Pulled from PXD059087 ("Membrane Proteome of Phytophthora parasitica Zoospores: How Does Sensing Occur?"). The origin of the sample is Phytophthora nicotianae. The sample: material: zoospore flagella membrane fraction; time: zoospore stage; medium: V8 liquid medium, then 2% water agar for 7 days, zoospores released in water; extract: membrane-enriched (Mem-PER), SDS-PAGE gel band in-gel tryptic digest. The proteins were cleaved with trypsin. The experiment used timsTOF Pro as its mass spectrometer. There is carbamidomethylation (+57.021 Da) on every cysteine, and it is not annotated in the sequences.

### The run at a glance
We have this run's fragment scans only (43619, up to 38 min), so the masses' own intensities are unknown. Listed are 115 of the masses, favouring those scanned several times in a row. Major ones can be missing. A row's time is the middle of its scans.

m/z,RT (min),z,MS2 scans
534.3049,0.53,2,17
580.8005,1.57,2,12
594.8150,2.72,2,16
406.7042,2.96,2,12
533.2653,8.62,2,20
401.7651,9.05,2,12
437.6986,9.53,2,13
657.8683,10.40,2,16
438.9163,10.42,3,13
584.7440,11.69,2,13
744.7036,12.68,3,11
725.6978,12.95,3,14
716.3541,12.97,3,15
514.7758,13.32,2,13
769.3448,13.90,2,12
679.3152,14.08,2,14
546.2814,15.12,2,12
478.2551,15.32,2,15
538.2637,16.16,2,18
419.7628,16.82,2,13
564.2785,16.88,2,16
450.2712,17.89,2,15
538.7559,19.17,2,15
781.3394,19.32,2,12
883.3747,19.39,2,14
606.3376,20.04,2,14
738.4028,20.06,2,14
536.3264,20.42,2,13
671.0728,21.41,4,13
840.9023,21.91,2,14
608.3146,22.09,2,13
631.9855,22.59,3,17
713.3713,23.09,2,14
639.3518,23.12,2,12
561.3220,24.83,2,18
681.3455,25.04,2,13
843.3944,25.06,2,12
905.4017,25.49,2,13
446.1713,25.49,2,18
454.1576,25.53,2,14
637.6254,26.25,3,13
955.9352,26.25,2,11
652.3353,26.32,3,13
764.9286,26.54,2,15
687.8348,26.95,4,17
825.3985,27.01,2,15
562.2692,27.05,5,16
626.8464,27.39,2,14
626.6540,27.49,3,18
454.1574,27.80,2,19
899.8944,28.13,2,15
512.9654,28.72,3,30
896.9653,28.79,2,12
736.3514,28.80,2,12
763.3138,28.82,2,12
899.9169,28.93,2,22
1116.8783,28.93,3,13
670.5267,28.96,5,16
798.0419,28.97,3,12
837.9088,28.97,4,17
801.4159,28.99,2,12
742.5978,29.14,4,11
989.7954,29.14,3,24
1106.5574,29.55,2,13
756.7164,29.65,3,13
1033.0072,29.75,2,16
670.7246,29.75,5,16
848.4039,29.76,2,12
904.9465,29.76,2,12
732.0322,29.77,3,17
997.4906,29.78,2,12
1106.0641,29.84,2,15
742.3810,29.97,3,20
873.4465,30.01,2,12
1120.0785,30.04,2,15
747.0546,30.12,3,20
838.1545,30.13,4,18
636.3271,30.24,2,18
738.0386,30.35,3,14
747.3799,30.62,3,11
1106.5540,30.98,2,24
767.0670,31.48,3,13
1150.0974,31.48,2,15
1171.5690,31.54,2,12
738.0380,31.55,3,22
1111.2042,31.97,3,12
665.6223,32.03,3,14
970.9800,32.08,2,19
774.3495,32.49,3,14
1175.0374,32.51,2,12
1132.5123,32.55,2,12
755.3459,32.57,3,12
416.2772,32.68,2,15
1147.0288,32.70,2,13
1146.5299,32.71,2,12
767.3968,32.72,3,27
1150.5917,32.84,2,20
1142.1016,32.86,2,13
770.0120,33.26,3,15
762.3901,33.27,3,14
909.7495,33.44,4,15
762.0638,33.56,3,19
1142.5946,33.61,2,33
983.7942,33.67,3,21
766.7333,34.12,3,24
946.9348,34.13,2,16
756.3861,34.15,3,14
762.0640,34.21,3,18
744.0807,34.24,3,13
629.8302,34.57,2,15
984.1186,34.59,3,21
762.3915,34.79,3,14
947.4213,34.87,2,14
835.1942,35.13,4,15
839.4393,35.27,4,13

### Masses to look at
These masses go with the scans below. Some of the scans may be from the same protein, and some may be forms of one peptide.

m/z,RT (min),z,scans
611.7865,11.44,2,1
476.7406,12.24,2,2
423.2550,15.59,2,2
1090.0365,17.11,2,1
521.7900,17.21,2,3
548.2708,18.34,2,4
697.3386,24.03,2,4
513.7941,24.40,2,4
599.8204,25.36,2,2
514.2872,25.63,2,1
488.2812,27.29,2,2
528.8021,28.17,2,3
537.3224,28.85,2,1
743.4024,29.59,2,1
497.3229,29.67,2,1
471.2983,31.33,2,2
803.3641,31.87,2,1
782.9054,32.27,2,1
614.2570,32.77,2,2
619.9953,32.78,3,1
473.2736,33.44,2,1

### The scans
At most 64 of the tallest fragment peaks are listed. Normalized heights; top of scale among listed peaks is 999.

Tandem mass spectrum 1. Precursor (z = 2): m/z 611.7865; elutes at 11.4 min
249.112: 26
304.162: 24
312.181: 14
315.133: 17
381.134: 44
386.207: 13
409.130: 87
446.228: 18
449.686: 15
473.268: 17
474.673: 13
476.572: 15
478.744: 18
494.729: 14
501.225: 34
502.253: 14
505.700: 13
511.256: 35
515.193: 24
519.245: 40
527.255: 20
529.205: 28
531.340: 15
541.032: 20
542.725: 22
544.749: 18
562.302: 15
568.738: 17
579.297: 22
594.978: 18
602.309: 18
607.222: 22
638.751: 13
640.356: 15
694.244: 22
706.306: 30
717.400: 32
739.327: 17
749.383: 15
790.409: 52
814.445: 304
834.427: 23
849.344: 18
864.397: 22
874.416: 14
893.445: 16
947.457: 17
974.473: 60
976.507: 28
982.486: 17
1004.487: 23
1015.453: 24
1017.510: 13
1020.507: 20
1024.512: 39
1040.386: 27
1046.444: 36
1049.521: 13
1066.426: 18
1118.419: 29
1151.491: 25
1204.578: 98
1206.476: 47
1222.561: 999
Match: [-17.0265]-QHCPTVNVER
Certainty: confident
Interpreted peaks:
249.112: 26 <n/a>
304.162: 24 <y2>
312.181: 14 <n/a>
315.133: 17 <n/a>
381.134: 44 <a3>
386.207: 13 <y3-NH3>
409.130: 87 <b3>
446.228: 18 <n/a>
449.686: 15 <n/a>
473.268: 17 <n/a>
474.673: 13 <n/a>
476.572: 15 <n/a>
478.744: 18 <n/a>
494.729: 14 <n/a>
501.225: 34 <n/a>
502.253: 14 <n/a>
505.700: 13 <n/a>
511.256: 35 <n/a>
515.193: 24 <n/a>
519.245: 40 <n/a>
527.255: 20 <n/a>
529.205: 28 <n/a>
531.340: 15 <n/a>
541.032: 20 <n/a>
542.725: 22 <n/a>
544.749: 18 <n/a>
562.302: 15 <n/a>
568.738: 17 <n/a>
579.297: 22 <n/a>
594.978: 18 <n/a>
602.309: 18 <n/a>
607.222: 22 <b5>
638.751: 13 <n/a>
640.356: 15 <n/a>
694.244: 22 <n/a>
706.306: 30 <b6>
717.400: 32 <y6>
739.327: 17 <n/a>
749.383: 15 <n/a>
790.409: 52 <n/a>
814.445: 304 <y7>
834.427: 23 <n/a>
849.344: 18 <n/a>
864.397: 22 <n/a>
874.416: 14 <n/a>
893.445: 16 <n/a>
947.457: 17 <n/a>
974.473: 60 <y8>
976.507: 28 <n/a>
982.486: 17 <n/a>
1004.487: 23 <n/a>
1015.453: 24 <n/a>
1017.510: 13 <n/a>
1020.507: 20 <n/a>
1024.512: 39 <n/a>
1040.386: 27 <n/a>
1046.444: 36 <n/a>
1049.521: 13 <n/a>
1066.426: 18 <n/a>
1118.419: 29 <n/a>
1151.491: 25 <n/a>
1204.578: 98 <n/a>
1206.476: 47 <n/a>
1222.561: 999 <prec>

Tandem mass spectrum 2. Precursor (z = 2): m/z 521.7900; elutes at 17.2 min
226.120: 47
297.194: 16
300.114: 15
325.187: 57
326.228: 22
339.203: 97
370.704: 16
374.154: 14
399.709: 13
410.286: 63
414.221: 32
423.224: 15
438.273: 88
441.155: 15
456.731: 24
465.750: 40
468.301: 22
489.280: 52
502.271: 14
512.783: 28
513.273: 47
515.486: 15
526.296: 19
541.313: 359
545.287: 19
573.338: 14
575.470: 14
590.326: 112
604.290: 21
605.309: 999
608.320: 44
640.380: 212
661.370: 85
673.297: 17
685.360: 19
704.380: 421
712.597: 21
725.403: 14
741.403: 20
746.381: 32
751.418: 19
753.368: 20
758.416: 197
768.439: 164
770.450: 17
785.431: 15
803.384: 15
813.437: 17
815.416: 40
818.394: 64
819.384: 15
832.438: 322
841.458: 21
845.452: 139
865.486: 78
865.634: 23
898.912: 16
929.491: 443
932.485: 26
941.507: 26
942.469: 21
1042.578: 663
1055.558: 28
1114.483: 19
Match: LPQVPVSM[+15.9949]R
Certainty: confident
Interpreted peaks:
226.120: 47 <PQ internal>
297.194: 16 <n/a>
300.114: 15 <n/a>
325.187: 57 <PQV internal>
326.228: 22 <n/a>
339.203: 97 <b3>
370.704: 16 <n/a>
374.154: 14 <n/a>
399.709: 13 <n/a>
410.286: 63 <n/a>
414.221: 32 <n/a>
423.224: 15 <n/a>
438.273: 88 <b4>
441.155: 15 <n/a>
456.731: 24 <y8-NH3++>
465.750: 40 <n/a>
468.301: 22 <n/a>
489.280: 52 <n/a>
502.271: 14 <n/a>
512.783: 28 <prec-H2O++>
513.273: 47 <prec-NH3++>
515.486: 15 <n/a>
526.296: 19 <n/a>
541.313: 359 <y5-CH4SO>
545.287: 19 <n/a>
573.338: 14 <n/a>
575.470: 14 <n/a>
590.326: 112 <n/a>
604.290: 21 <n/a>
605.309: 999 <y5>
608.320: 44 <n/a>
640.380: 212 <y6-CH4SO>
661.370: 85 <n/a>
673.297: 17 <n/a>
685.360: 19 <n/a>
704.380: 421 <y6>
712.597: 21 <n/a>
725.403: 14 <n/a>
741.403: 20 <n/a>
746.381: 32 <n/a>
751.418: 19 <n/a>
753.368: 20 <n/a>
758.416: 197 <n/a>
768.439: 164 <y7-CH4SO>
770.450: 17 <n/a>
785.431: 15 <n/a>
803.384: 15 <n/a>
813.437: 17 <n/a>
815.416: 40 <y7-NH3>
818.394: 64 <n/a>
819.384: 15 <n/a>
832.438: 322 <y7>
841.458: 21 <n/a>
845.452: 139 <n/a>
865.486: 78 <n/a>
865.634: 23 <n/a>
898.912: 16 <n/a>
929.491: 443 <y8>
932.485: 26 <n/a>
941.507: 26 <n/a>
942.469: 21 <n/a>
1042.578: 663 <prec>
1055.558: 28 <n/a>
1114.483: 19 <n/a>

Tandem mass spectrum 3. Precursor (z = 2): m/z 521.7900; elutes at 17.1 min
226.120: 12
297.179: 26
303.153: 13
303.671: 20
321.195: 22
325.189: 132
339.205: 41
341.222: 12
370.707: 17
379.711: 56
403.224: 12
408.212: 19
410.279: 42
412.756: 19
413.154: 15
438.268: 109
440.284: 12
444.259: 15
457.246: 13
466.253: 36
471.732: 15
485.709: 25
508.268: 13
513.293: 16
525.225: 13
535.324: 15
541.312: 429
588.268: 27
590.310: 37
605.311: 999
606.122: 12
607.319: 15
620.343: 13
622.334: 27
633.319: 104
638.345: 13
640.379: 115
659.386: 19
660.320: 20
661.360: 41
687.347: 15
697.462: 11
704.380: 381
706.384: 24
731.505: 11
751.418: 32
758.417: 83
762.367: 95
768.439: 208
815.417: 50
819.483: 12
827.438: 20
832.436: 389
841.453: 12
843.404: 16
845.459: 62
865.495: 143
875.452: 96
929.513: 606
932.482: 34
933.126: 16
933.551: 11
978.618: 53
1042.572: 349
Same precursor as scan 2 and at about the same time. Recurring here: that scan's b3, b4, y5, y6 and y7.
Match: LPQVPVSM[+15.9949]R
Certainty: probable
Interpreted peaks:
226.120: 12 <n/a>
297.179: 26 <n/a>
303.153: 13 <y5++>
303.671: 20 <n/a>
321.195: 22 <b3-H2O>
325.189: 132 <PQV internal>
339.205: 41 <b3>
341.222: 12 <n/a>
370.707: 17 <n/a>
379.711: 56 <n/a>
403.224: 12 <n/a>
408.212: 19 <y7-NH3++>
410.279: 42 <a4>
412.756: 19 <n/a>
413.154: 15 <n/a>
438.268: 109 <b4>
440.284: 12 <n/a>
444.259: 15 <y4-CH4SO>
457.246: 13 <n/a>
466.253: 36 <n/a>
471.732: 15 <n/a>
485.709: 25 <n/a>
508.268: 13 <n/a>
513.293: 16 <n/a>
525.225: 13 <n/a>
535.324: 15 <b5>
541.312: 429 <y5-CH4SO>
588.268: 27 <n/a>
590.310: 37 <n/a>
605.311: 999 <y5>
606.122: 12 <n/a>
607.319: 15 <n/a>
620.343: 13 <n/a>
622.334: 27 <n/a>
633.319: 104 <n/a>
638.345: 13 <n/a>
640.379: 115 <y6-CH4SO>
659.386: 19 <n/a>
660.320: 20 <n/a>
661.360: 41 <n/a>
687.347: 15 <y6-NH3>
697.462: 11 <n/a>
704.380: 381 <y6>
706.384: 24 <n/a>
731.505: 11 <n/a>
751.418: 32 <n/a>
758.417: 83 <n/a>
762.367: 95 <n/a>
768.439: 208 <y7-CH4SO>
815.417: 50 <y7-NH3>
819.483: 12 <n/a>
827.438: 20 <n/a>
832.436: 389 <y7>
841.453: 12 <n/a>
843.404: 16 <n/a>
845.459: 62 <n/a>
865.495: 143 <y8-CH4SO>
875.452: 96 <n/a>
929.513: 606 <n/a>
932.482: 34 <n/a>
933.126: 16 <n/a>
933.551: 11 <n/a>
978.618: 53 <n/a>
1042.572: 349 <prec>

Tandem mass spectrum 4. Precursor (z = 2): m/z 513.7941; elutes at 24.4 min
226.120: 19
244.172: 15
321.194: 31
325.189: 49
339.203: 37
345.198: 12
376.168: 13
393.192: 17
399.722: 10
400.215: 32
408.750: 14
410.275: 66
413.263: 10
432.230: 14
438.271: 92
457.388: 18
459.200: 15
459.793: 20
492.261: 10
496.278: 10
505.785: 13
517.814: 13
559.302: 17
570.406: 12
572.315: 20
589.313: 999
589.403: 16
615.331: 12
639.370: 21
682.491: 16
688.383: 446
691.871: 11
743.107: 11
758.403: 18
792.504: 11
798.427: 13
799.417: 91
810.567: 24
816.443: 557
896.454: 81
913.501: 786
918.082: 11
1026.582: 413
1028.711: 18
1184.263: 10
Compared with scan 2, this peptide measures about 15.99 Da lighter. Shared peaks include that scan's b3 and b4. Moved by the same mass: scan 2's y5 to 589.31, y6 to 688.38, y7 to 816.44, y8 to 913.50.
Match: LPQVPVSMR
Certainty: confident
Interpreted peaks:
226.120: 19 <PQ internal>
244.172: 15 <n/a>
321.194: 31 <b3-H2O>
325.189: 49 <PQV internal>
339.203: 37 <b3>
345.198: 12 <n/a>
376.168: 13 <y3-NH3>
393.192: 17 <y3>
399.722: 10 <y7-H2O++>
400.215: 32 <y7-NH3++>
408.750: 14 <n/a>
410.275: 66 <a4>
413.263: 10 <n/a>
432.230: 14 <n/a>
438.271: 92 <b4>
457.388: 18 <n/a>
459.200: 15 <n/a>
459.793: 20 <n/a>
492.261: 10 <y4>
496.278: 10 <n/a>
505.785: 13 <n/a>
517.814: 13 <n/a>
559.302: 17 <n/a>
570.406: 12 <n/a>
572.315: 20 <n/a>
589.313: 999 <y5>
589.403: 16 <n/a>
615.331: 12 <n/a>
639.370: 21 <n/a>
682.491: 16 <n/a>
688.383: 446 <y6>
691.871: 11 <n/a>
743.107: 11 <n/a>
758.403: 18 <n/a>
792.504: 11 <n/a>
798.427: 13 <y7-H2O>
799.417: 91 <y7-NH3>
810.567: 24 <n/a>
816.443: 557 <y7>
896.454: 81 <n/a>
913.501: 786 <y8>
918.082: 11 <n/a>
1026.582: 413 <prec>
1028.711: 18 <n/a>
1184.263: 10 <n/a>

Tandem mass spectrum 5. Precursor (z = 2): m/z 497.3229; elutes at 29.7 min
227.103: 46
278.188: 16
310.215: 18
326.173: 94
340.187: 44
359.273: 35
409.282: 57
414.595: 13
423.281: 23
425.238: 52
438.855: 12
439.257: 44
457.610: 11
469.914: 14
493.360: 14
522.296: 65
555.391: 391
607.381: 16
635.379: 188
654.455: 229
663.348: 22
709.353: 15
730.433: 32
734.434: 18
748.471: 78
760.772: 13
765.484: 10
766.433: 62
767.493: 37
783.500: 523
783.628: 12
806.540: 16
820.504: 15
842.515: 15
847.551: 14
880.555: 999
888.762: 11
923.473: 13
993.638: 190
Match: LPEVPVIVK
Certainty: confident
Interpreted peaks:
227.103: 46 <PE internal>
278.188: 16 <n/a>
310.215: 18 <PVI internal>
326.173: 94 <PEV internal>
340.187: 44 <b3>
359.273: 35 <n/a>
409.282: 57 <VPVI internal>
414.595: 13 <n/a>
423.281: 23 <n/a>
425.238: 52 <EVPV internal>
438.855: 12 <n/a>
439.257: 44 <b4>
457.610: 11 <n/a>
469.914: 14 <n/a>
493.360: 14 <n/a>
522.296: 65 <PEVPV internal>
555.391: 391 <y5>
607.381: 16 <a6>
635.379: 188 <b6>
654.455: 229 <y6>
663.348: 22 <n/a>
709.353: 15 <n/a>
730.433: 32 <n/a>
734.434: 18 <n/a>
748.471: 78 <b7>
760.772: 13 <n/a>
765.484: 10 <y7-H2O>
766.433: 62 <n/a>
767.493: 37 <n/a>
783.500: 523 <y7>
783.628: 12 <n/a>
806.540: 16 <n/a>
820.504: 15 <n/a>
842.515: 15 <n/a>
847.551: 14 <n/a>
880.555: 999 <y8>
888.762: 11 <n/a>
923.473: 13 <n/a>
993.638: 190 <prec>

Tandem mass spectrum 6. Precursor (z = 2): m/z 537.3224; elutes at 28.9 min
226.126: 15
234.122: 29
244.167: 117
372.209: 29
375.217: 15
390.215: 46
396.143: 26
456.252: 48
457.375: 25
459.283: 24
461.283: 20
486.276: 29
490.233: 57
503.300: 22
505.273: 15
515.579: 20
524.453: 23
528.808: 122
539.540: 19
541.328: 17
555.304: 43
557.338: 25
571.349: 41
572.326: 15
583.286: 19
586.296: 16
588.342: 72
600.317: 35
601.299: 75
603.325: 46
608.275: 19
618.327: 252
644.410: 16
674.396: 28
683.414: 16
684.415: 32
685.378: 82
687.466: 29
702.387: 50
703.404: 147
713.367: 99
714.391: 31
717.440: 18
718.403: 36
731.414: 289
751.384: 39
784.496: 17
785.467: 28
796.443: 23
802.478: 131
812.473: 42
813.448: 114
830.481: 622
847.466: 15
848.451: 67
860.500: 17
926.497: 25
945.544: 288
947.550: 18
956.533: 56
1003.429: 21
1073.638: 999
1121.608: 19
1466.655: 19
Match: KNFLDLVPK
Certainty: confident
Interpreted peaks:
226.126: 15 <n/a>
234.122: 29 <n/a>
244.167: 117 <y2>
372.209: 29 <b3-H2O>
375.217: 15 <n/a>
390.215: 46 <b3>
396.143: 26 <n/a>
456.252: 48 <n/a>
457.375: 25 <n/a>
459.283: 24 <n/a>
461.283: 20 <n/a>
486.276: 29 <b4-NH3>
490.233: 57 <NFLD internal>
503.300: 22 <b4>
505.273: 15 <n/a>
515.579: 20 <n/a>
524.453: 23 <n/a>
528.808: 122 <prec-NH3++>
539.540: 19 <n/a>
541.328: 17 <n/a>
555.304: 43 <n/a>
557.338: 25 <n/a>
571.349: 41 <y5>
572.326: 15 <n/a>
583.286: 19 <n/a>
586.296: 16 <n/a>
588.342: 72 <n/a>
600.317: 35 <b5-H2O>
601.299: 75 <b5-NH3>
603.325: 46 <n/a>
608.275: 19 <n/a>
618.327: 252 <b5>
644.410: 16 <n/a>
674.396: 28 <n/a>
683.414: 16 <n/a>
684.415: 32 <n/a>
685.378: 82 <n/a>
687.466: 29 <n/a>
702.387: 50 <n/a>
703.404: 147 <n/a>
713.367: 99 <n/a>
714.391: 31 <b6-NH3>
717.440: 18 <n/a>
718.403: 36 <n/a>
731.414: 289 <b6>
751.384: 39 <n/a>
784.496: 17 <n/a>
785.467: 28 <n/a>
796.443: 23 <n/a>
802.478: 131 <n/a>
812.473: 42 <b7-H2O>
813.448: 114 <b7-NH3>
830.481: 622 <b7>
847.466: 15 <n/a>
848.451: 67 <n/a>
860.500: 17 <n/a>
926.497: 25 <n/a>
945.544: 288 <y8>
947.550: 18 <n/a>
956.533: 56 <n/a>
1003.429: 21 <n/a>
1073.638: 999 <prec>
1121.608: 19 <n/a>
1466.655: 19 <n/a>

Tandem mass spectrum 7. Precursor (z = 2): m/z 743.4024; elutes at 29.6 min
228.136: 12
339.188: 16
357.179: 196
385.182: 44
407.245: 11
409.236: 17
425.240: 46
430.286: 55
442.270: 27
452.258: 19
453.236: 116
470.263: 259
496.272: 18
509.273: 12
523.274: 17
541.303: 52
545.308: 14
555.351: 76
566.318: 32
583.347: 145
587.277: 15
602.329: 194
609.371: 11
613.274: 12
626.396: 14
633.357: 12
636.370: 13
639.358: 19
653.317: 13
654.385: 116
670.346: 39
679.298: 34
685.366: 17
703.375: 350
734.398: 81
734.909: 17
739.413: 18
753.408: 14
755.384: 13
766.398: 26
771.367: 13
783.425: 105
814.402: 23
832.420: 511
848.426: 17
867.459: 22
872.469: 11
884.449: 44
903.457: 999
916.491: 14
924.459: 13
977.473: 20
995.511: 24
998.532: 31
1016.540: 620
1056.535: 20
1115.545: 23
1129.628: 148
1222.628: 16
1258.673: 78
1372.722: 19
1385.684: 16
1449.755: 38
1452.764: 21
Match: LNELLAETGDIAAR
Certainty: confident
Interpreted peaks:
228.136: 12 <b2>
339.188: 16 <n/a>
357.179: 196 <b3>
385.182: 44 <n/a>
407.245: 11 <n/a>
409.236: 17 <n/a>
425.240: 46 <n/a>
430.286: 55 <n/a>
442.270: 27 <a4>
452.258: 19 <b4-H2O>
453.236: 116 <b4-NH3>
470.263: 259 <b4>
496.272: 18 <n/a>
509.273: 12 <n/a>
523.274: 17 <n/a>
541.303: 52 <n/a>
545.308: 14 <y5>
555.351: 76 <a5>
566.318: 32 <b5-NH3>
583.347: 145 <b5>
587.277: 15 <n/a>
602.329: 194 <y6>
609.371: 11 <n/a>
613.274: 12 <n/a>
626.396: 14 <n/a>
633.357: 12 <n/a>
636.370: 13 <b6-H2O>
639.358: 19 <n/a>
653.317: 13 <n/a>
654.385: 116 <b6>
670.346: 39 <n/a>
679.298: 34 <n/a>
685.366: 17 <y7-H2O>
703.375: 350 <y7>
734.398: 81 <prec-H2O++>
734.909: 17 <n/a>
739.413: 18 <n/a>
753.408: 14 <n/a>
755.384: 13 <n/a>
766.398: 26 <b7-NH3>
771.367: 13 <n/a>
783.425: 105 <b7>
814.402: 23 <y8-H2O>
832.420: 511 <y8>
848.426: 17 <n/a>
867.459: 22 <b8-NH3>
872.469: 11 <n/a>
884.449: 44 <n/a>
903.457: 999 <y9>
916.491: 14 <n/a>
924.459: 13 <n/a>
977.473: 20 <n/a>
995.511: 24 <n/a>
998.532: 31 <y10-H2O>
1016.540: 620 <y10>
1056.535: 20 <b10>
1115.545: 23 <n/a>
1129.628: 148 <y11>
1222.628: 16 <b12-H2O>
1258.673: 78 <y12>
1372.722: 19 <y13>
1385.684: 16 <n/a>
1449.755: 38 <n/a>
1452.764: 21 <n/a>

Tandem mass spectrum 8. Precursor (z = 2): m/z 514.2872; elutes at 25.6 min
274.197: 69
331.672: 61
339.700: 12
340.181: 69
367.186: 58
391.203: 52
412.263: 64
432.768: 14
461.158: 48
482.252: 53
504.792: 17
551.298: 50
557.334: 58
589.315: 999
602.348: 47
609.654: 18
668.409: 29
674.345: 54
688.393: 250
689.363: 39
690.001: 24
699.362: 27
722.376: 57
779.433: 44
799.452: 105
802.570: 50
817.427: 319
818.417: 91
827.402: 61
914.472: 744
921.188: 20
Against scan 4, this peptide measures about 0.99 Da heavier. Recurring here: that scan's y5 and y6. Moved by the same mass: scan 4's b3 to 340.18, y7 to 817.43, y8 to 914.47.
Match: LPQ[+0.9840]VPVSMR
Certainty: confident
Interpreted peaks:
274.197: 69 <n/a>
331.672: 61 <n/a>
339.700: 12 <n/a>
340.181: 69 <b3>
367.186: 58 <n/a>
391.203: 52 <n/a>
412.263: 64 <n/a>
432.768: 14 <n/a>
461.158: 48 <n/a>
482.252: 53 <n/a>
504.792: 17 <n/a>
551.298: 50 <n/a>
557.334: 58 <n/a>
589.315: 999 <y5>
602.348: 47 <n/a>
609.654: 18 <n/a>
668.409: 29 <n/a>
674.345: 54 <n/a>
688.393: 250 <y6>
689.363: 39 <n/a>
690.001: 24 <n/a>
699.362: 27 <n/a>
722.376: 57 <n/a>
779.433: 44 <n/a>
799.452: 105 <n/a>
802.570: 50 <n/a>
817.427: 319 <y7>
818.417: 91 <n/a>
827.402: 61 <n/a>
914.472: 744 <y8>
921.188: 20 <n/a>

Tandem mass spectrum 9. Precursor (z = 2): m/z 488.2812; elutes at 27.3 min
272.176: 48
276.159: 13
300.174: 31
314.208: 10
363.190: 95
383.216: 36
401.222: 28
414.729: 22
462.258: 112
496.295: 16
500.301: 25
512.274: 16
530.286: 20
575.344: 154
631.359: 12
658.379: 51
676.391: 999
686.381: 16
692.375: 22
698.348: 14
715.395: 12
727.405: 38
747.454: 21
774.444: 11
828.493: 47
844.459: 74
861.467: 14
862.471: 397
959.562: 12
Match: LWTLVSEK
Certainty: confident
Interpreted peaks:
272.176: 48 <a2>
276.159: 13 <y2>
300.174: 31 <b2>
314.208: 10 <TLV internal>
363.190: 95 <y3>
383.216: 36 <b3-H2O>
401.222: 28 <b3>
414.729: 22 <n/a>
462.258: 112 <y4>
496.295: 16 <b4-H2O>
500.301: 25 <n/a>
512.274: 16 <n/a>
530.286: 20 <n/a>
575.344: 154 <y5>
631.359: 12 <n/a>
658.379: 51 <y6-H2O>
676.391: 999 <y6>
686.381: 16 <n/a>
692.375: 22 <n/a>
698.348: 14 <n/a>
715.395: 12 <n/a>
727.405: 38 <n/a>
747.454: 21 <n/a>
774.444: 11 <n/a>
828.493: 47 <n/a>
844.459: 74 <y7-H2O>
861.467: 14 <n/a>
862.471: 397 <y7>
959.562: 12 <n/a>

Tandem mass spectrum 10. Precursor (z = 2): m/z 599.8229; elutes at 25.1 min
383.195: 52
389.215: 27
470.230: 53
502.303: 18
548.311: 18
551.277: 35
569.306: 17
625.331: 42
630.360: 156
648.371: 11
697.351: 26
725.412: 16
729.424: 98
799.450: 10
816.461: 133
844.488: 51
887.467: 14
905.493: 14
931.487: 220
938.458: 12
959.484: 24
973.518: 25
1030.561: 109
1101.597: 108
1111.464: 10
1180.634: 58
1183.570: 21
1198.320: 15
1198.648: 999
Match: PAVDSVGALVDR
Certainty: confident
Interpreted peaks:
383.195: 52 <b4>
389.215: 27 <y3>
470.230: 53 <b5>
502.303: 18 <y4>
548.311: 18 <n/a>
551.277: 35 <b6-H2O>
569.306: 17 <n/a>
625.331: 42 <n/a>
630.360: 156 <y6>
648.371: 11 <n/a>
697.351: 26 <b8>
725.412: 16 <n/a>
729.424: 98 <y7>
799.450: 10 <n/a>
816.461: 133 <y8>
844.488: 51 <n/a>
887.467: 14 <n/a>
905.493: 14 <n/a>
931.487: 220 <y9>
938.458: 12 <n/a>
959.484: 24 <n/a>
973.518: 25 <n/a>
1030.561: 109 <y10>
1101.597: 108 <y11>
1111.464: 10 <n/a>
1180.634: 58 <n/a>
1183.570: 21 <n/a>
1198.320: 15 <n/a>
1198.648: 999 <prec>

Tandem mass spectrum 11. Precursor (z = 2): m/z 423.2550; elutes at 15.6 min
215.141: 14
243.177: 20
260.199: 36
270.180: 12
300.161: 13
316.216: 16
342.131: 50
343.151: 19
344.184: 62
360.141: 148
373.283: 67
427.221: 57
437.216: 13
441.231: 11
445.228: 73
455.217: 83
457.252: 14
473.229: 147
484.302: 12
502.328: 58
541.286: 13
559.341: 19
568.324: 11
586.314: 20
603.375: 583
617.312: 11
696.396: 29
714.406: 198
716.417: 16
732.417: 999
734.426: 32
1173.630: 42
Match: IETEIIK
Certainty: confident
Interpreted peaks:
215.141: 14 <a2>
243.177: 20 <n/a>
260.199: 36 <y2>
270.180: 12 <n/a>
300.161: 13 <n/a>
316.216: 16 <n/a>
342.131: 50 <ETE-H2O internal>
343.151: 19 <n/a>
344.184: 62 <b3>
360.141: 148 <ETE internal>
373.283: 67 <y3>
427.221: 57 <n/a>
437.216: 13 <n/a>
441.231: 11 <n/a>
445.228: 73 <n/a>
455.217: 83 <b4-H2O>
457.252: 14 <n/a>
473.229: 147 <b4>
484.302: 12 <n/a>
502.328: 58 <y4>
541.286: 13 <n/a>
559.341: 19 <n/a>
568.324: 11 <n/a>
586.314: 20 <b5>
603.375: 583 <y5>
617.312: 11 <n/a>
696.396: 29 <n/a>
714.406: 198 <y6-H2O>
716.417: 16 <n/a>
732.417: 999 <y6>
734.426: 32 <n/a>
1173.630: 42 <n/a>

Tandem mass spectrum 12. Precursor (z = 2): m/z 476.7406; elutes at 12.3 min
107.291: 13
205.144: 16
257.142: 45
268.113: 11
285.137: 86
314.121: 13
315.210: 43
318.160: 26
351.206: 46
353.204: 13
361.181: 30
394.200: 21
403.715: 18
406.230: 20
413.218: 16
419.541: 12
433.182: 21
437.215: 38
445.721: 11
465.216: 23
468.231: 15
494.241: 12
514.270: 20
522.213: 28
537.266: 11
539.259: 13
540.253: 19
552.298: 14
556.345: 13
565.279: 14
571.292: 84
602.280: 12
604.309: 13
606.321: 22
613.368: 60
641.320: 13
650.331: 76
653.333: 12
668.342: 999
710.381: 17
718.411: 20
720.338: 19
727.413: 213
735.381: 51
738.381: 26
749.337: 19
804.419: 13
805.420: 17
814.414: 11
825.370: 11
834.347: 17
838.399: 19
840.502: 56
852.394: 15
Match: FHPGYFGK
Certainty: confident
Interpreted peaks:
107.291: 13 <n/a>
205.144: 16 <n/a>
257.142: 45 <a2>
268.113: 11 <n/a>
285.137: 86 <b2>
314.121: 13 <n/a>
315.210: 43 <n/a>
318.160: 26 <n/a>
351.206: 46 <y3>
353.204: 13 <n/a>
361.181: 30 <n/a>
394.200: 21 <n/a>
403.715: 18 <n/a>
406.230: 20 <n/a>
413.218: 16 <n/a>
419.541: 12 <n/a>
433.182: 21 <n/a>
437.215: 38 <n/a>
445.721: 11 <n/a>
465.216: 23 <PGYF internal>
468.231: 15 <prec-NH3++>
494.241: 12 <n/a>
514.270: 20 <y4>
522.213: 28 <n/a>
537.266: 11 <n/a>
539.259: 13 <n/a>
540.253: 19 <n/a>
552.298: 14 <n/a>
556.345: 13 <n/a>
565.279: 14 <n/a>
571.292: 84 <y5>
602.280: 12 <b5>
604.309: 13 <n/a>
606.321: 22 <n/a>
613.368: 60 <n/a>
641.320: 13 <n/a>
650.331: 76 <n/a>
653.333: 12 <n/a>
668.342: 999 <y6>
710.381: 17 <n/a>
718.411: 20 <n/a>
720.338: 19 <n/a>
727.413: 213 <n/a>
735.381: 51 <n/a>
738.381: 26 <n/a>
749.337: 19 <n/a>
804.419: 13 <n/a>
805.420: 17 <n/a>
814.414: 11 <n/a>
825.370: 11 <n/a>
834.347: 17 <n/a>
838.399: 19 <n/a>
840.502: 56 <n/a>
852.394: 15 <n/a>

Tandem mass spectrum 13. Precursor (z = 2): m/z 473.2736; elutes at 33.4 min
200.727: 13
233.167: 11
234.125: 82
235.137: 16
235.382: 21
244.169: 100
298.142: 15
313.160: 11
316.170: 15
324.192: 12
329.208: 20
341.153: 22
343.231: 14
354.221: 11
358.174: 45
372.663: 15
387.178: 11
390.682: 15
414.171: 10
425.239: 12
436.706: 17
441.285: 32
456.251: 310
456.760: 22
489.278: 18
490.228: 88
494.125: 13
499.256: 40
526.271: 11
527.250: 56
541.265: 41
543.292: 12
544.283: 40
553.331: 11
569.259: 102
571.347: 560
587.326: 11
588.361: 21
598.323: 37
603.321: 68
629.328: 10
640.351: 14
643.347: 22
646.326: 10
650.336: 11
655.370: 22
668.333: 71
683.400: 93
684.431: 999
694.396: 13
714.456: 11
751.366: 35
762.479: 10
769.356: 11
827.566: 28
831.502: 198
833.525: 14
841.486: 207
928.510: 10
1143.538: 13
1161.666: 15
Compared with scan 6, the neutral mass is about 128.10 Da lighter. Recurring here: scan 6's y2 and y5. Shifted by that mass: scan 6's b5 to 490.23 (b4 here), b6 to 603.32 (b5 here).
Match: NFLDLVPK
Certainty: confident
Interpreted peaks:
200.727: 13 <n/a>
233.167: 11 <n/a>
234.125: 82 <a2>
235.137: 16 <n/a>
235.382: 21 <n/a>
244.169: 100 <y2>
298.142: 15 <n/a>
313.160: 11 <n/a>
316.170: 15 <n/a>
324.192: 12 <n/a>
329.208: 20 <n/a>
341.153: 22 <n/a>
343.231: 14 <y3>
354.221: 11 <n/a>
358.174: 45 <b3-NH3>
372.663: 15 <n/a>
387.178: 11 <n/a>
390.682: 15 <n/a>
414.171: 10 <n/a>
425.239: 12 <DLVP internal>
436.706: 17 <n/a>
441.285: 32 <n/a>
456.251: 310 <n/a>
456.760: 22 <n/a>
489.278: 18 <n/a>
490.228: 88 <b4>
494.125: 13 <n/a>
499.256: 40 <n/a>
526.271: 11 <n/a>
527.250: 56 <n/a>
541.265: 41 <n/a>
543.292: 12 <n/a>
544.283: 40 <n/a>
553.331: 11 <y5-H2O>
569.259: 102 <n/a>
571.347: 560 <y5>
587.326: 11 <n/a>
588.361: 21 <n/a>
598.323: 37 <n/a>
603.321: 68 <b5>
629.328: 10 <n/a>
640.351: 14 <n/a>
643.347: 22 <n/a>
646.326: 10 <n/a>
650.336: 11 <n/a>
655.370: 22 <n/a>
668.333: 71 <n/a>
683.400: 93 <n/a>
684.431: 999 <y6>
694.396: 13 <n/a>
714.456: 11 <n/a>
751.366: 35 <n/a>
762.479: 10 <n/a>
769.356: 11 <n/a>
827.566: 28 <n/a>
831.502: 198 <y7>
833.525: 14 <n/a>
841.486: 207 <n/a>
928.510: 10 <n/a>
1143.538: 13 <n/a>
1161.666: 15 <n/a>

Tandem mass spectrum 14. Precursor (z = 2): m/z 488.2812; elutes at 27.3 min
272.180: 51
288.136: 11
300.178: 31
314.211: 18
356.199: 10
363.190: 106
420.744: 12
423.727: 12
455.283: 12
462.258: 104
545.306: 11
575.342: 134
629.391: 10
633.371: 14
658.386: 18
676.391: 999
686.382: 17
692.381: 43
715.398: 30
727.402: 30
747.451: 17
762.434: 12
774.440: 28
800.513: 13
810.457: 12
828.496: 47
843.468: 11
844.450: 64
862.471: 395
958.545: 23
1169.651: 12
The same precursor as scan 9 and at about the same time. The peaks in common include that scan's y3, y4, y5, y6 and y7.
Match: LWTLVSEK
Certainty: confident
Interpreted peaks:
272.180: 51 <a2>
288.136: 11 <WT internal>
300.178: 31 <n/a>
314.211: 18 <TLV internal>
356.199: 10 <n/a>
363.190: 106 <y3>
420.744: 12 <n/a>
423.727: 12 <n/a>
455.283: 12 <n/a>
462.258: 104 <y4>
545.306: 11 <n/a>
575.342: 134 <y5>
629.391: 10 <n/a>
633.371: 14 <n/a>
658.386: 18 <y6-H2O>
676.391: 999 <y6>
686.382: 17 <n/a>
692.381: 43 <n/a>
715.398: 30 <n/a>
727.402: 30 <n/a>
747.451: 17 <n/a>
762.434: 12 <n/a>
774.440: 28 <n/a>
800.513: 13 <n/a>
810.457: 12 <n/a>
828.496: 47 <n/a>
843.468: 11 <n/a>
844.450: 64 <n/a>
862.471: 395 <y7>
958.545: 23 <n/a>
1169.651: 12 <n/a>

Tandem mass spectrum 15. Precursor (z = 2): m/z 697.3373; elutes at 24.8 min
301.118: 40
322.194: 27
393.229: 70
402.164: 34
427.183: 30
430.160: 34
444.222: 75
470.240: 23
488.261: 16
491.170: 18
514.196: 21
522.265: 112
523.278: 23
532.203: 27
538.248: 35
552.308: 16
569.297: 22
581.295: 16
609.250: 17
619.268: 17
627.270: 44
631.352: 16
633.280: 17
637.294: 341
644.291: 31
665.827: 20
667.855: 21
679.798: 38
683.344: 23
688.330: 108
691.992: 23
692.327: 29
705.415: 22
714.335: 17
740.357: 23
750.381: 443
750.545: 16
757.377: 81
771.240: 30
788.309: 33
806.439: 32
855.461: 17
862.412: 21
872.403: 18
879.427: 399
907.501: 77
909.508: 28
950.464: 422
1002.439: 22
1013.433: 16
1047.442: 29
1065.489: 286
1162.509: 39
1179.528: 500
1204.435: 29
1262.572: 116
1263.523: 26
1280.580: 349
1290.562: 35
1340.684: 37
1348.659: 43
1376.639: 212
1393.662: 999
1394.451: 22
Match: ITNDAELDEAFR
Certainty: confident
Interpreted peaks:
301.118: 40 <NDA internal>
322.194: 27 <n/a>
393.229: 70 <y3>
402.164: 34 <TNDA internal>
427.183: 30 <b4-NH3>
430.160: 34 <NDAE internal>
444.222: 75 <n/a>
470.240: 23 <n/a>
488.261: 16 <n/a>
491.170: 18 <n/a>
514.196: 21 <n/a>
522.265: 112 <y4>
523.278: 23 <n/a>
532.203: 27 <n/a>
538.248: 35 <n/a>
552.308: 16 <n/a>
569.297: 22 <n/a>
581.295: 16 <n/a>
609.250: 17 <n/a>
619.268: 17 <n/a>
627.270: 44 <b6-NH3>
631.352: 16 <n/a>
633.280: 17 <n/a>
637.294: 341 <y5>
644.291: 31 <b6>
665.827: 20 <n/a>
667.855: 21 <n/a>
679.798: 38 <n/a>
683.344: 23 <n/a>
688.330: 108 <prec-H2O++>
691.992: 23 <n/a>
692.327: 29 <n/a>
705.415: 22 <n/a>
714.335: 17 <n/a>
740.357: 23 <b7-NH3>
750.381: 443 <y6>
750.545: 16 <n/a>
757.377: 81 <b7>
771.240: 30 <n/a>
788.309: 33 <n/a>
806.439: 32 <n/a>
855.461: 17 <n/a>
862.412: 21 <n/a>
872.403: 18 <b8>
879.427: 399 <y7>
907.501: 77 <n/a>
909.508: 28 <n/a>
950.464: 422 <y8>
1002.439: 22 <n/a>
1013.433: 16 <n/a>
1047.442: 29 <n/a>
1065.489: 286 <y9>
1162.509: 39 <y10-NH3>
1179.528: 500 <y10>
1204.435: 29 <n/a>
1262.572: 116 <y11-H2O>
1263.523: 26 <n/a>
1280.580: 349 <y11>
1290.562: 35 <n/a>
1340.684: 37 <n/a>
1348.659: 43 <n/a>
1376.639: 212 <n/a>
1393.662: 999 <prec>
1394.451: 22 <n/a>

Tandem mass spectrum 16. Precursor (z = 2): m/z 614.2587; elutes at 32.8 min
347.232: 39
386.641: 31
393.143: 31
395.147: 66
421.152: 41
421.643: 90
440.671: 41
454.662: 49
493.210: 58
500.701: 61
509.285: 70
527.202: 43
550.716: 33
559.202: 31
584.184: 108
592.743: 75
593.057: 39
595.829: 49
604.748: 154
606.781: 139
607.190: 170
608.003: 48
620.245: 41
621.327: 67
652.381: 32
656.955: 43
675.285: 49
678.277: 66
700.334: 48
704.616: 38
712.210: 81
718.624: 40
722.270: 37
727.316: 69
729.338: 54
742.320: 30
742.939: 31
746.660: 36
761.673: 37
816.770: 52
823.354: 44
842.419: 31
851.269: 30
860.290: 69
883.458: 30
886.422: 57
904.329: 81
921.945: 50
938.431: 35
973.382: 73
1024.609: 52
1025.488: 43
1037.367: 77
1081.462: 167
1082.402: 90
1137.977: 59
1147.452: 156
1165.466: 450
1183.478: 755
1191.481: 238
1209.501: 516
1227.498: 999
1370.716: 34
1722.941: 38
Match: not identified

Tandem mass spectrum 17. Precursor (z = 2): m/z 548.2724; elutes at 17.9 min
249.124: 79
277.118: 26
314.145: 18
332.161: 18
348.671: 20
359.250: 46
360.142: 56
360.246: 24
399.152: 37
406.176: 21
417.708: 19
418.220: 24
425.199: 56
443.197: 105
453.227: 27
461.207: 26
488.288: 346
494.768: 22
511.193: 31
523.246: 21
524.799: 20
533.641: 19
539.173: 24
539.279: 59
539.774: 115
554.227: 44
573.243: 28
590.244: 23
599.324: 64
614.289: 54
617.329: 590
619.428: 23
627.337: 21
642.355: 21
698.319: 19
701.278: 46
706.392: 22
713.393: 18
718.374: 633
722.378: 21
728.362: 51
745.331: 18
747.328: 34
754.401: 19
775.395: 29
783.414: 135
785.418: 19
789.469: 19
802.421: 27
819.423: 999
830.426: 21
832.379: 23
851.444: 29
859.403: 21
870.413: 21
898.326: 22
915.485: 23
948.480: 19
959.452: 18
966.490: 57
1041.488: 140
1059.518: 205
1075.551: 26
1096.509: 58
Match: EFTTEELAR
Certainty: confident
Interpreted peaks:
249.124: 79 <a2>
277.118: 26 <b2>
314.145: 18 <n/a>
332.161: 18 <n/a>
348.671: 20 <n/a>
359.250: 46 <n/a>
360.142: 56 <TEE internal>
360.246: 24 <n/a>
399.152: 37 <n/a>
406.176: 21 <n/a>
417.708: 19 <n/a>
418.220: 24 <n/a>
425.199: 56 <n/a>
443.197: 105 <n/a>
453.227: 27 <n/a>
461.207: 26 <b4-H2O>
488.288: 346 <y4>
494.768: 22 <n/a>
511.193: 31 <n/a>
523.246: 21 <n/a>
524.799: 20 <n/a>
533.641: 19 <n/a>
539.173: 24 <n/a>
539.279: 59 <n/a>
539.774: 115 <n/a>
554.227: 44 <n/a>
573.243: 28 <n/a>
590.244: 23 <b5-H2O>
599.324: 64 <y5-H2O>
614.289: 54 <n/a>
617.329: 590 <y5>
619.428: 23 <n/a>
627.337: 21 <n/a>
642.355: 21 <n/a>
698.319: 19 <n/a>
701.278: 46 <n/a>
706.392: 22 <n/a>
713.393: 18 <n/a>
718.374: 633 <y6>
722.378: 21 <n/a>
728.362: 51 <n/a>
745.331: 18 <n/a>
747.328: 34 <n/a>
754.401: 19 <n/a>
775.395: 29 <n/a>
783.414: 135 <n/a>
785.418: 19 <n/a>
789.469: 19 <n/a>
802.421: 27 <n/a>
819.423: 999 <y7>
830.426: 21 <n/a>
832.379: 23 <b7-H2O>
851.444: 29 <n/a>
859.403: 21 <n/a>
870.413: 21 <n/a>
898.326: 22 <n/a>
915.485: 23 <n/a>
948.480: 19 <y8-H2O>
959.452: 18 <n/a>
966.490: 57 <y8>
1041.488: 140 <n/a>
1059.518: 205 <n/a>
1075.551: 26 <n/a>
1096.509: 58 <n/a>

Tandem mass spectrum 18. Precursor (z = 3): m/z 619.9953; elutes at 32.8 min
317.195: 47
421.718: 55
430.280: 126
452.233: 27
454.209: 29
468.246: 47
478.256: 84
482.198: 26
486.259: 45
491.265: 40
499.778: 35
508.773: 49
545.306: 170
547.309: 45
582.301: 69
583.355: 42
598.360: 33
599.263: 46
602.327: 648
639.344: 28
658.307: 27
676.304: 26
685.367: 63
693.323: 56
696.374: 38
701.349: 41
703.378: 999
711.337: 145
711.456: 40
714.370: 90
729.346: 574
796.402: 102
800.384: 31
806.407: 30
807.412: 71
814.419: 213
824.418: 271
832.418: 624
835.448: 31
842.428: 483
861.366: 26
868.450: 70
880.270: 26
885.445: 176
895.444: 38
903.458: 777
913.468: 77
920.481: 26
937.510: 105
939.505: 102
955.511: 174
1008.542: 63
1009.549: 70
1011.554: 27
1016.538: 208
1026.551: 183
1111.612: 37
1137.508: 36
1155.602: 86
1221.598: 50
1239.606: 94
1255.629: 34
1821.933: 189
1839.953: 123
Compared with scan 7, the neutral mass is about 372.17 Da heavier. The peaks in common include that scan's y5, y6, y7, y8, y9 and y10. Shifted by that mass: that scan's b3 to 729.35 (b6 here), b4 to 842.43 (b7 here), b5 to 955.51 (b8 here), b6 to 1026.55 (b9 here), b7 to 1155.60 (b10 here).
Match: EDKLNELLAETGDIAAR
Certainty: confident
Interpreted peaks:
317.195: 47 <y3>
421.718: 55 <b7++>
430.280: 126 <y4>
452.233: 27 <y9++>
454.209: 29 <n/a>
468.246: 47 <b4-H2O>
478.256: 84 <b8++>
482.198: 26 <n/a>
486.259: 45 <b4>
491.265: 40 <n/a>
499.778: 35 <n/a>
508.773: 49 <y10++>
545.306: 170 <y5>
547.309: 45 <n/a>
582.301: 69 <n/a>
583.355: 42 <n/a>
598.360: 33 <n/a>
599.263: 46 <n/a>
602.327: 648 <y6>
639.344: 28 <n/a>
658.307: 27 <n/a>
676.304: 26 <n/a>
685.367: 63 <y7-H2O>
693.323: 56 <n/a>
696.374: 38 <n/a>
701.349: 41 <a6>
703.378: 999 <y7>
711.337: 145 <b6-H2O>
711.456: 40 <n/a>
714.370: 90 <n/a>
729.346: 574 <b6>
796.402: 102 <n/a>
800.384: 31 <n/a>
806.407: 30 <n/a>
807.412: 71 <n/a>
814.419: 213 <y8-H2O>
824.418: 271 <b7-H2O>
832.418: 624 <y8>
835.448: 31 <n/a>
842.428: 483 <b7>
861.366: 26 <n/a>
868.450: 70 <n/a>
880.270: 26 <n/a>
885.445: 176 <y9-H2O>
895.444: 38 <n/a>
903.458: 777 <y9>
913.468: 77 <n/a>
920.481: 26 <n/a>
937.510: 105 <b8-H2O>
939.505: 102 <n/a>
955.511: 174 <b8>
1008.542: 63 <b9-H2O>
1009.549: 70 <b9-H2O M+1>
1011.554: 27 <n/a>
1016.538: 208 <y10>
1026.551: 183 <b9>
1111.612: 37 <y11-H2O>
1137.508: 36 <n/a>
1155.602: 86 <b10>
1221.598: 50 <n/a>
1239.606: 94 <b11-NH3>
1255.629: 34 <n/a>
1821.933: 189 <n/a>
1839.953: 123 <n/a>

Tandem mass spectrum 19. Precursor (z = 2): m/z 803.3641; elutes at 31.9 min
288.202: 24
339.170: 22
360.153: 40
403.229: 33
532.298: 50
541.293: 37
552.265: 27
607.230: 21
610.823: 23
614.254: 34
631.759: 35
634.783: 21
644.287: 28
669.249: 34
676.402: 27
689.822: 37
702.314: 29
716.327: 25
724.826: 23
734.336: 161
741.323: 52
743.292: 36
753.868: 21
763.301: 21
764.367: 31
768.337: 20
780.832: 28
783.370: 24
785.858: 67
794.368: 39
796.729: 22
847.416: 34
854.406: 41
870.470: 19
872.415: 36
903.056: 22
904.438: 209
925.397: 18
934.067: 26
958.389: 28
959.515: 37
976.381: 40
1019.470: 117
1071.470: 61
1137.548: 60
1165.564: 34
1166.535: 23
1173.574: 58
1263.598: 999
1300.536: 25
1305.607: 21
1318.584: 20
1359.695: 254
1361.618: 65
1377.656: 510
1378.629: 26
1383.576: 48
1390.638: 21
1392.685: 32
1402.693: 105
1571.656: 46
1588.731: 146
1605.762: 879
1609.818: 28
Match: EVNPFDGLSDEDIR
Certainty: probable
Interpreted peaks:
288.202: 24 <y2>
339.170: 22 <n/a>
360.153: 40 <PFD internal>
403.229: 33 <y3>
532.298: 50 <n/a>
541.293: 37 <n/a>
552.265: 27 <n/a>
607.230: 21 <n/a>
610.823: 23 <n/a>
614.254: 34 <n/a>
631.759: 35 <n/a>
634.783: 21 <n/a>
644.287: 28 <n/a>
669.249: 34 <n/a>
676.402: 27 <n/a>
689.822: 37 <n/a>
702.314: 29 <b6>
716.327: 25 <y6-H2O>
724.826: 23 <n/a>
734.336: 161 <y6>
741.323: 52 <b7-H2O>
743.292: 36 <n/a>
753.868: 21 <n/a>
763.301: 21 <n/a>
764.367: 31 <n/a>
768.337: 20 <n/a>
780.832: 28 <n/a>
783.370: 24 <n/a>
785.858: 67 <n/a>
794.368: 39 <prec-H2O++>
796.729: 22 <n/a>
847.416: 34 <y7>
854.406: 41 <b8-H2O>
870.470: 19 <n/a>
872.415: 36 <b8>
903.056: 22 <n/a>
904.438: 209 <y8>
925.397: 18 <n/a>
934.067: 26 <n/a>
958.389: 28 <n/a>
959.515: 37 <n/a>
976.381: 40 <n/a>
1019.470: 117 <y9>
1071.470: 61 <n/a>
1137.548: 60 <n/a>
1165.564: 34 <n/a>
1166.535: 23 <y10>
1173.574: 58 <n/a>
1263.598: 999 <y11>
1300.536: 25 <b12-H2O>
1305.607: 21 <n/a>
1318.584: 20 <n/a>
1359.695: 254 <n/a>
1361.618: 65 <n/a>
1377.656: 510 <n/a>
1378.629: 26 <n/a>
1383.576: 48 <n/a>
1390.638: 21 <n/a>
1392.685: 32 <n/a>
1402.693: 105 <n/a>
1571.656: 46 <n/a>
1588.731: 146 <n/a>
1605.762: 879 <n/a>
1609.818: 28 <n/a>

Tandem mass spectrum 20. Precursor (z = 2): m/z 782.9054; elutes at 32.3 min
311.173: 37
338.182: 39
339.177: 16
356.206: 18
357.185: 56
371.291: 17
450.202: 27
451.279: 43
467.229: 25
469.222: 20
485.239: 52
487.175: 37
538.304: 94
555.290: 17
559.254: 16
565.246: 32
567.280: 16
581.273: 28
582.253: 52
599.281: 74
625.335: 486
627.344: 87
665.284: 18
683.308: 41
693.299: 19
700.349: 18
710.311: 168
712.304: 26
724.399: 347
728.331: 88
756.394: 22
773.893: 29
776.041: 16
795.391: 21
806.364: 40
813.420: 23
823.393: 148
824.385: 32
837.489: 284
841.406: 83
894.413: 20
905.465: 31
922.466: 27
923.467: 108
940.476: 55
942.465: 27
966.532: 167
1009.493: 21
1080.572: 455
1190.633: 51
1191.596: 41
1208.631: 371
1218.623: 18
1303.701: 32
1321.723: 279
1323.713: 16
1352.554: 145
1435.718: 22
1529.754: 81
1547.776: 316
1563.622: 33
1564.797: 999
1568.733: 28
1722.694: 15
Match: ENIQNELVSSLYR
Certainty: confident
Interpreted peaks:
311.173: 37 <n/a>
338.182: 39 <y2>
339.177: 16 <n/a>
356.206: 18 <n/a>
357.185: 56 <b3>
371.291: 17 <n/a>
450.202: 27 <n/a>
451.279: 43 <n/a>
467.229: 25 <b4-H2O>
469.222: 20 <n/a>
485.239: 52 <b4>
487.175: 37 <n/a>
538.304: 94 <y4>
555.290: 17 <n/a>
559.254: 16 <n/a>
565.246: 32 <n/a>
567.280: 16 <n/a>
581.273: 28 <b5-H2O>
582.253: 52 <b5-NH3>
599.281: 74 <b5>
625.335: 486 <y5>
627.344: 87 <n/a>
665.284: 18 <n/a>
683.308: 41 <n/a>
693.299: 19 <n/a>
700.349: 18 <n/a>
710.311: 168 <b6-H2O>
712.304: 26 <n/a>
724.399: 347 <y6>
728.331: 88 <b6>
756.394: 22 <n/a>
773.893: 29 <prec-H2O++>
776.041: 16 <n/a>
795.391: 21 <n/a>
806.364: 40 <n/a>
813.420: 23 <a7>
823.393: 148 <b7-H2O>
824.385: 32 <b7-NH3>
837.489: 284 <y7>
841.406: 83 <b7>
894.413: 20 <n/a>
905.465: 31 <n/a>
922.466: 27 <b8-H2O>
923.467: 108 <b8-NH3>
940.476: 55 <b8>
942.465: 27 <n/a>
966.532: 167 <y8>
1009.493: 21 <b9-H2O>
1080.572: 455 <y9>
1190.633: 51 <y10-H2O>
1191.596: 41 <y10-NH3>
1208.631: 371 <y10>
1218.623: 18 <n/a>
1303.701: 32 <y11-H2O>
1321.723: 279 <y11>
1323.713: 16 <n/a>
1352.554: 145 <n/a>
1435.718: 22 <n/a>
1529.754: 81 <n/a>
1547.776: 316 <n/a>
1563.622: 33 <n/a>
1564.797: 999 <prec>
1568.733: 28 <n/a>
1722.694: 15 <n/a>

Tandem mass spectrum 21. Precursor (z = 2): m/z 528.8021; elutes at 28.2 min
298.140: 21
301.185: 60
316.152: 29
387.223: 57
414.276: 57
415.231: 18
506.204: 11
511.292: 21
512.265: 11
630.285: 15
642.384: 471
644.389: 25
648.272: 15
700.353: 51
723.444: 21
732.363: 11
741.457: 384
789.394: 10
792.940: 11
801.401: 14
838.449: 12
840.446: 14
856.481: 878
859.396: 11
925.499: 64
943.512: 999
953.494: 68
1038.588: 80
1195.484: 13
Match: LSDVLDIGPK
Certainty: confident
Interpreted peaks:
298.140: 21 <b3-H2O>
301.185: 60 <y3>
316.152: 29 <b3>
387.223: 57 <n/a>
414.276: 57 <y4>
415.231: 18 <n/a>
506.204: 11 <n/a>
511.292: 21 <y5-H2O>
512.265: 11 <n/a>
630.285: 15 <n/a>
642.384: 471 <y6>
644.389: 25 <n/a>
648.272: 15 <n/a>
700.353: 51 <n/a>
723.444: 21 <y7-H2O>
732.363: 11 <n/a>
741.457: 384 <y7>
789.394: 10 <n/a>
792.940: 11 <n/a>
801.401: 14 <n/a>
838.449: 12 <n/a>
840.446: 14 <n/a>
856.481: 878 <y8>
859.396: 11 <n/a>
925.499: 64 <y9-H2O>
943.512: 999 <y9>
953.494: 68 <n/a>
1038.588: 80 <n/a>
1195.484: 13 <n/a>

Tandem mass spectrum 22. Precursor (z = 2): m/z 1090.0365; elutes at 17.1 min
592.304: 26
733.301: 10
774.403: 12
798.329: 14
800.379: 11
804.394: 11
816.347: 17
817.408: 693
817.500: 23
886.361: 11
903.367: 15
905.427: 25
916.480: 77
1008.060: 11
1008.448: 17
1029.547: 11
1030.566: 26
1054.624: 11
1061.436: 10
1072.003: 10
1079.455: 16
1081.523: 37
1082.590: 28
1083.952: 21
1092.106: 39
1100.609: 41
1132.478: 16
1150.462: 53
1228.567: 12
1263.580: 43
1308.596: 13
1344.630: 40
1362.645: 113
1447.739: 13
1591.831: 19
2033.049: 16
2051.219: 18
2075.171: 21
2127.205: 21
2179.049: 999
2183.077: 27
Match: ESTAAEGSTSSAALVPQTTENK
Certainty: probable
Interpreted peaks:
592.304: 26 <y5>
733.301: 10 <b8>
774.403: 12 <n/a>
798.329: 14 <n/a>
800.379: 11 <y7-NH3>
804.394: 11 <n/a>
816.347: 17 <b9-H2O>
817.408: 693 <y7>
817.500: 23 <n/a>
886.361: 11 <n/a>
903.367: 15 <b10-H2O>
905.427: 25 <n/a>
916.480: 77 <y8>
1008.060: 11 <n/a>
1008.448: 17 <n/a>
1029.547: 11 <n/a>
1030.566: 26 <n/a>
1054.624: 11 <n/a>
1061.436: 10 <b12-H2O>
1072.003: 10 <n/a>
1079.455: 16 <b12>
1081.523: 37 <prec-NH3++>
1082.590: 28 <y10-H2O>
1083.952: 21 <n/a>
1092.106: 39 <n/a>
1100.609: 41 <y10>
1132.478: 16 <b13-H2O>
1150.462: 53 <n/a>
1228.567: 12 <n/a>
1263.580: 43 <b14>
1308.596: 13 <n/a>
1344.630: 40 <b15-H2O>
1362.645: 113 <b15>
1447.739: 13 <n/a>
1591.831: 19 <n/a>
2033.049: 16 <n/a>
2051.219: 18 <n/a>
2075.171: 21 <n/a>
2127.205: 21 <n/a>
2179.049: 999 <prec>
2183.077: 27 <n/a>

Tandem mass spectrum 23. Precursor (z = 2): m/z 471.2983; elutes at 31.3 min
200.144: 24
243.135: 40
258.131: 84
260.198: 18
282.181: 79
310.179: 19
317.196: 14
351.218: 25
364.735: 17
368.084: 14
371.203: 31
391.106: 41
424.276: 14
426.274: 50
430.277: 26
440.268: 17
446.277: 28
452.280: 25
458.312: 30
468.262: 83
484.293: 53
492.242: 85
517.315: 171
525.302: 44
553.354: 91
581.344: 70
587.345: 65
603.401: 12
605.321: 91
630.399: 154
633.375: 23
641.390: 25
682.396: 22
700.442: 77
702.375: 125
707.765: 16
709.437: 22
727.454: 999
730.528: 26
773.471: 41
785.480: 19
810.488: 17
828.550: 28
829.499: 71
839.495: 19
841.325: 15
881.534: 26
Match: LTPIAWIK
Certainty: confident
Interpreted peaks:
200.144: 24 <n/a>
243.135: 40 <n/a>
258.131: 84 <n/a>
260.198: 18 <y2>
282.181: 79 <PIA internal>
310.179: 19 <n/a>
317.196: 14 <n/a>
351.218: 25 <n/a>
364.735: 17 <n/a>
368.084: 14 <n/a>
371.203: 31 <n/a>
391.106: 41 <n/a>
424.276: 14 <n/a>
426.274: 50 <n/a>
430.277: 26 <n/a>
440.268: 17 <n/a>
446.277: 28 <y3>
452.280: 25 <n/a>
458.312: 30 <n/a>
468.262: 83 <PIAW internal>
484.293: 53 <IAWI internal>
492.242: 85 <n/a>
517.315: 171 <y4>
525.302: 44 <n/a>
553.354: 91 <n/a>
581.344: 70 <PIAWI internal>
587.345: 65 <n/a>
603.401: 12 <n/a>
605.321: 91 <n/a>
630.399: 154 <y5>
633.375: 23 <n/a>
641.390: 25 <n/a>
682.396: 22 <b6>
700.442: 77 <n/a>
702.375: 125 <n/a>
707.765: 16 <n/a>
709.437: 22 <n/a>
727.454: 999 <y6>
730.528: 26 <n/a>
773.471: 41 <n/a>
785.480: 19 <n/a>
810.488: 17 <y7-H2O>
828.550: 28 <n/a>
829.499: 71 <n/a>
839.495: 19 <n/a>
841.325: 15 <n/a>
881.534: 26 <n/a>

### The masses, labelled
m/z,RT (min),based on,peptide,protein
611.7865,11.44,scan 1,[-17.0265]-QHCPTVNVER,60S ribosomal protein L27a (W2M732)
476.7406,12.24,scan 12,FHPGYFGK,60S ribosomal protein L27a (W2M732)
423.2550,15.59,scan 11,IETEIIK,Dynamin GTPase (W2KMW5)
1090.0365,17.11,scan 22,ESTAAEGSTSSAALVPQTTENK,Uncharacterized protein (A0A0W8DUP0)
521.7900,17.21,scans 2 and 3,LPQVPVSM[+15.9949]R,Dynamin GTPase (W2KMW5)
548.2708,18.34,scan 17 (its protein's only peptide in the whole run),EFTTEELAR,Uncharacterized protein (W2LAZ2) (rests on one peptide)
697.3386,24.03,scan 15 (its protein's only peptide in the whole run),ITNDAELDEAFR,UBA domain-containing protein (W2LBA6) (rests on one peptide)
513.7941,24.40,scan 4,LPQVPVSMR,Dynamin GTPase (W2KMW5)
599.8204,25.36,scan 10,PAVDSVGALVDR,Holocytochrome c-type synthase (W2LQV7)
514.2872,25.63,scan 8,LPQ[+0.9840]VPVSMR,Dynamin GTPase (W2KMW5)
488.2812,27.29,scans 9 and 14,LWTLVSEK,60S ribosomal protein L27a (W2M732)
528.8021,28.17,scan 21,LSDVLDIGPK,Uncharacterized protein (A0A0W8DUP0)
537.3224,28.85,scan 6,KNFLDLVPK,Dynamin GTPase (W2KMW5)
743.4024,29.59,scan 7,LNELLAETGDIAAR,Dynamin GTPase (W2KMW5)
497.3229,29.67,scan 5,LPEVPVIVK,60S ribosomal protein L27a (W2M732)
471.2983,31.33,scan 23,LTPIAWIK,Holocytochrome c-type synthase (W2LQV7)
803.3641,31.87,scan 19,EVNPFDGLSDEDIR,Dynamin GTPase (W2KMW5)
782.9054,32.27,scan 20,ENIQNELVSSLYR,Dynamin GTPase (W2KMW5)
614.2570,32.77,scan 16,unknown,-
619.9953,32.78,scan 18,EDKLNELLAETGDIAAR,Dynamin GTPase (W2KMW5)
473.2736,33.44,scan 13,NFLDLVPK,Dynamin GTPase (W2KMW5)

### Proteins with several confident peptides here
- Scans 1, 5, 9, 12 and 14: 4 peptides of 60S ribosomal protein L27a (AM587_10009758, W2M732). These scans cover residues 48-55, 68-85 and 117-125 of its 148 residues.
- Scans 2, 3, 4, 6, 7, 8, 11, 13, 18, 19 and 20: 8 peptides of Dynamin GTPase (L915_14329, W2KMW5). These scans cover residues 384-397, 591-599, 610-616, 628-636 and 648-677 of its 705 residues.
- Scans 10 and 23: 2 peptides of Holocytochrome c-type synthase (L917_04052, W2LQV7). These scans cover residues 195-202 and 262-273 of its 411 residues.
- Scans 21 and 22: 2 peptides of Uncharacterized protein (AM587_10004091, A0A0W8DUP0). These scans cover residues 411-420 and 566-587 of its 750 residues.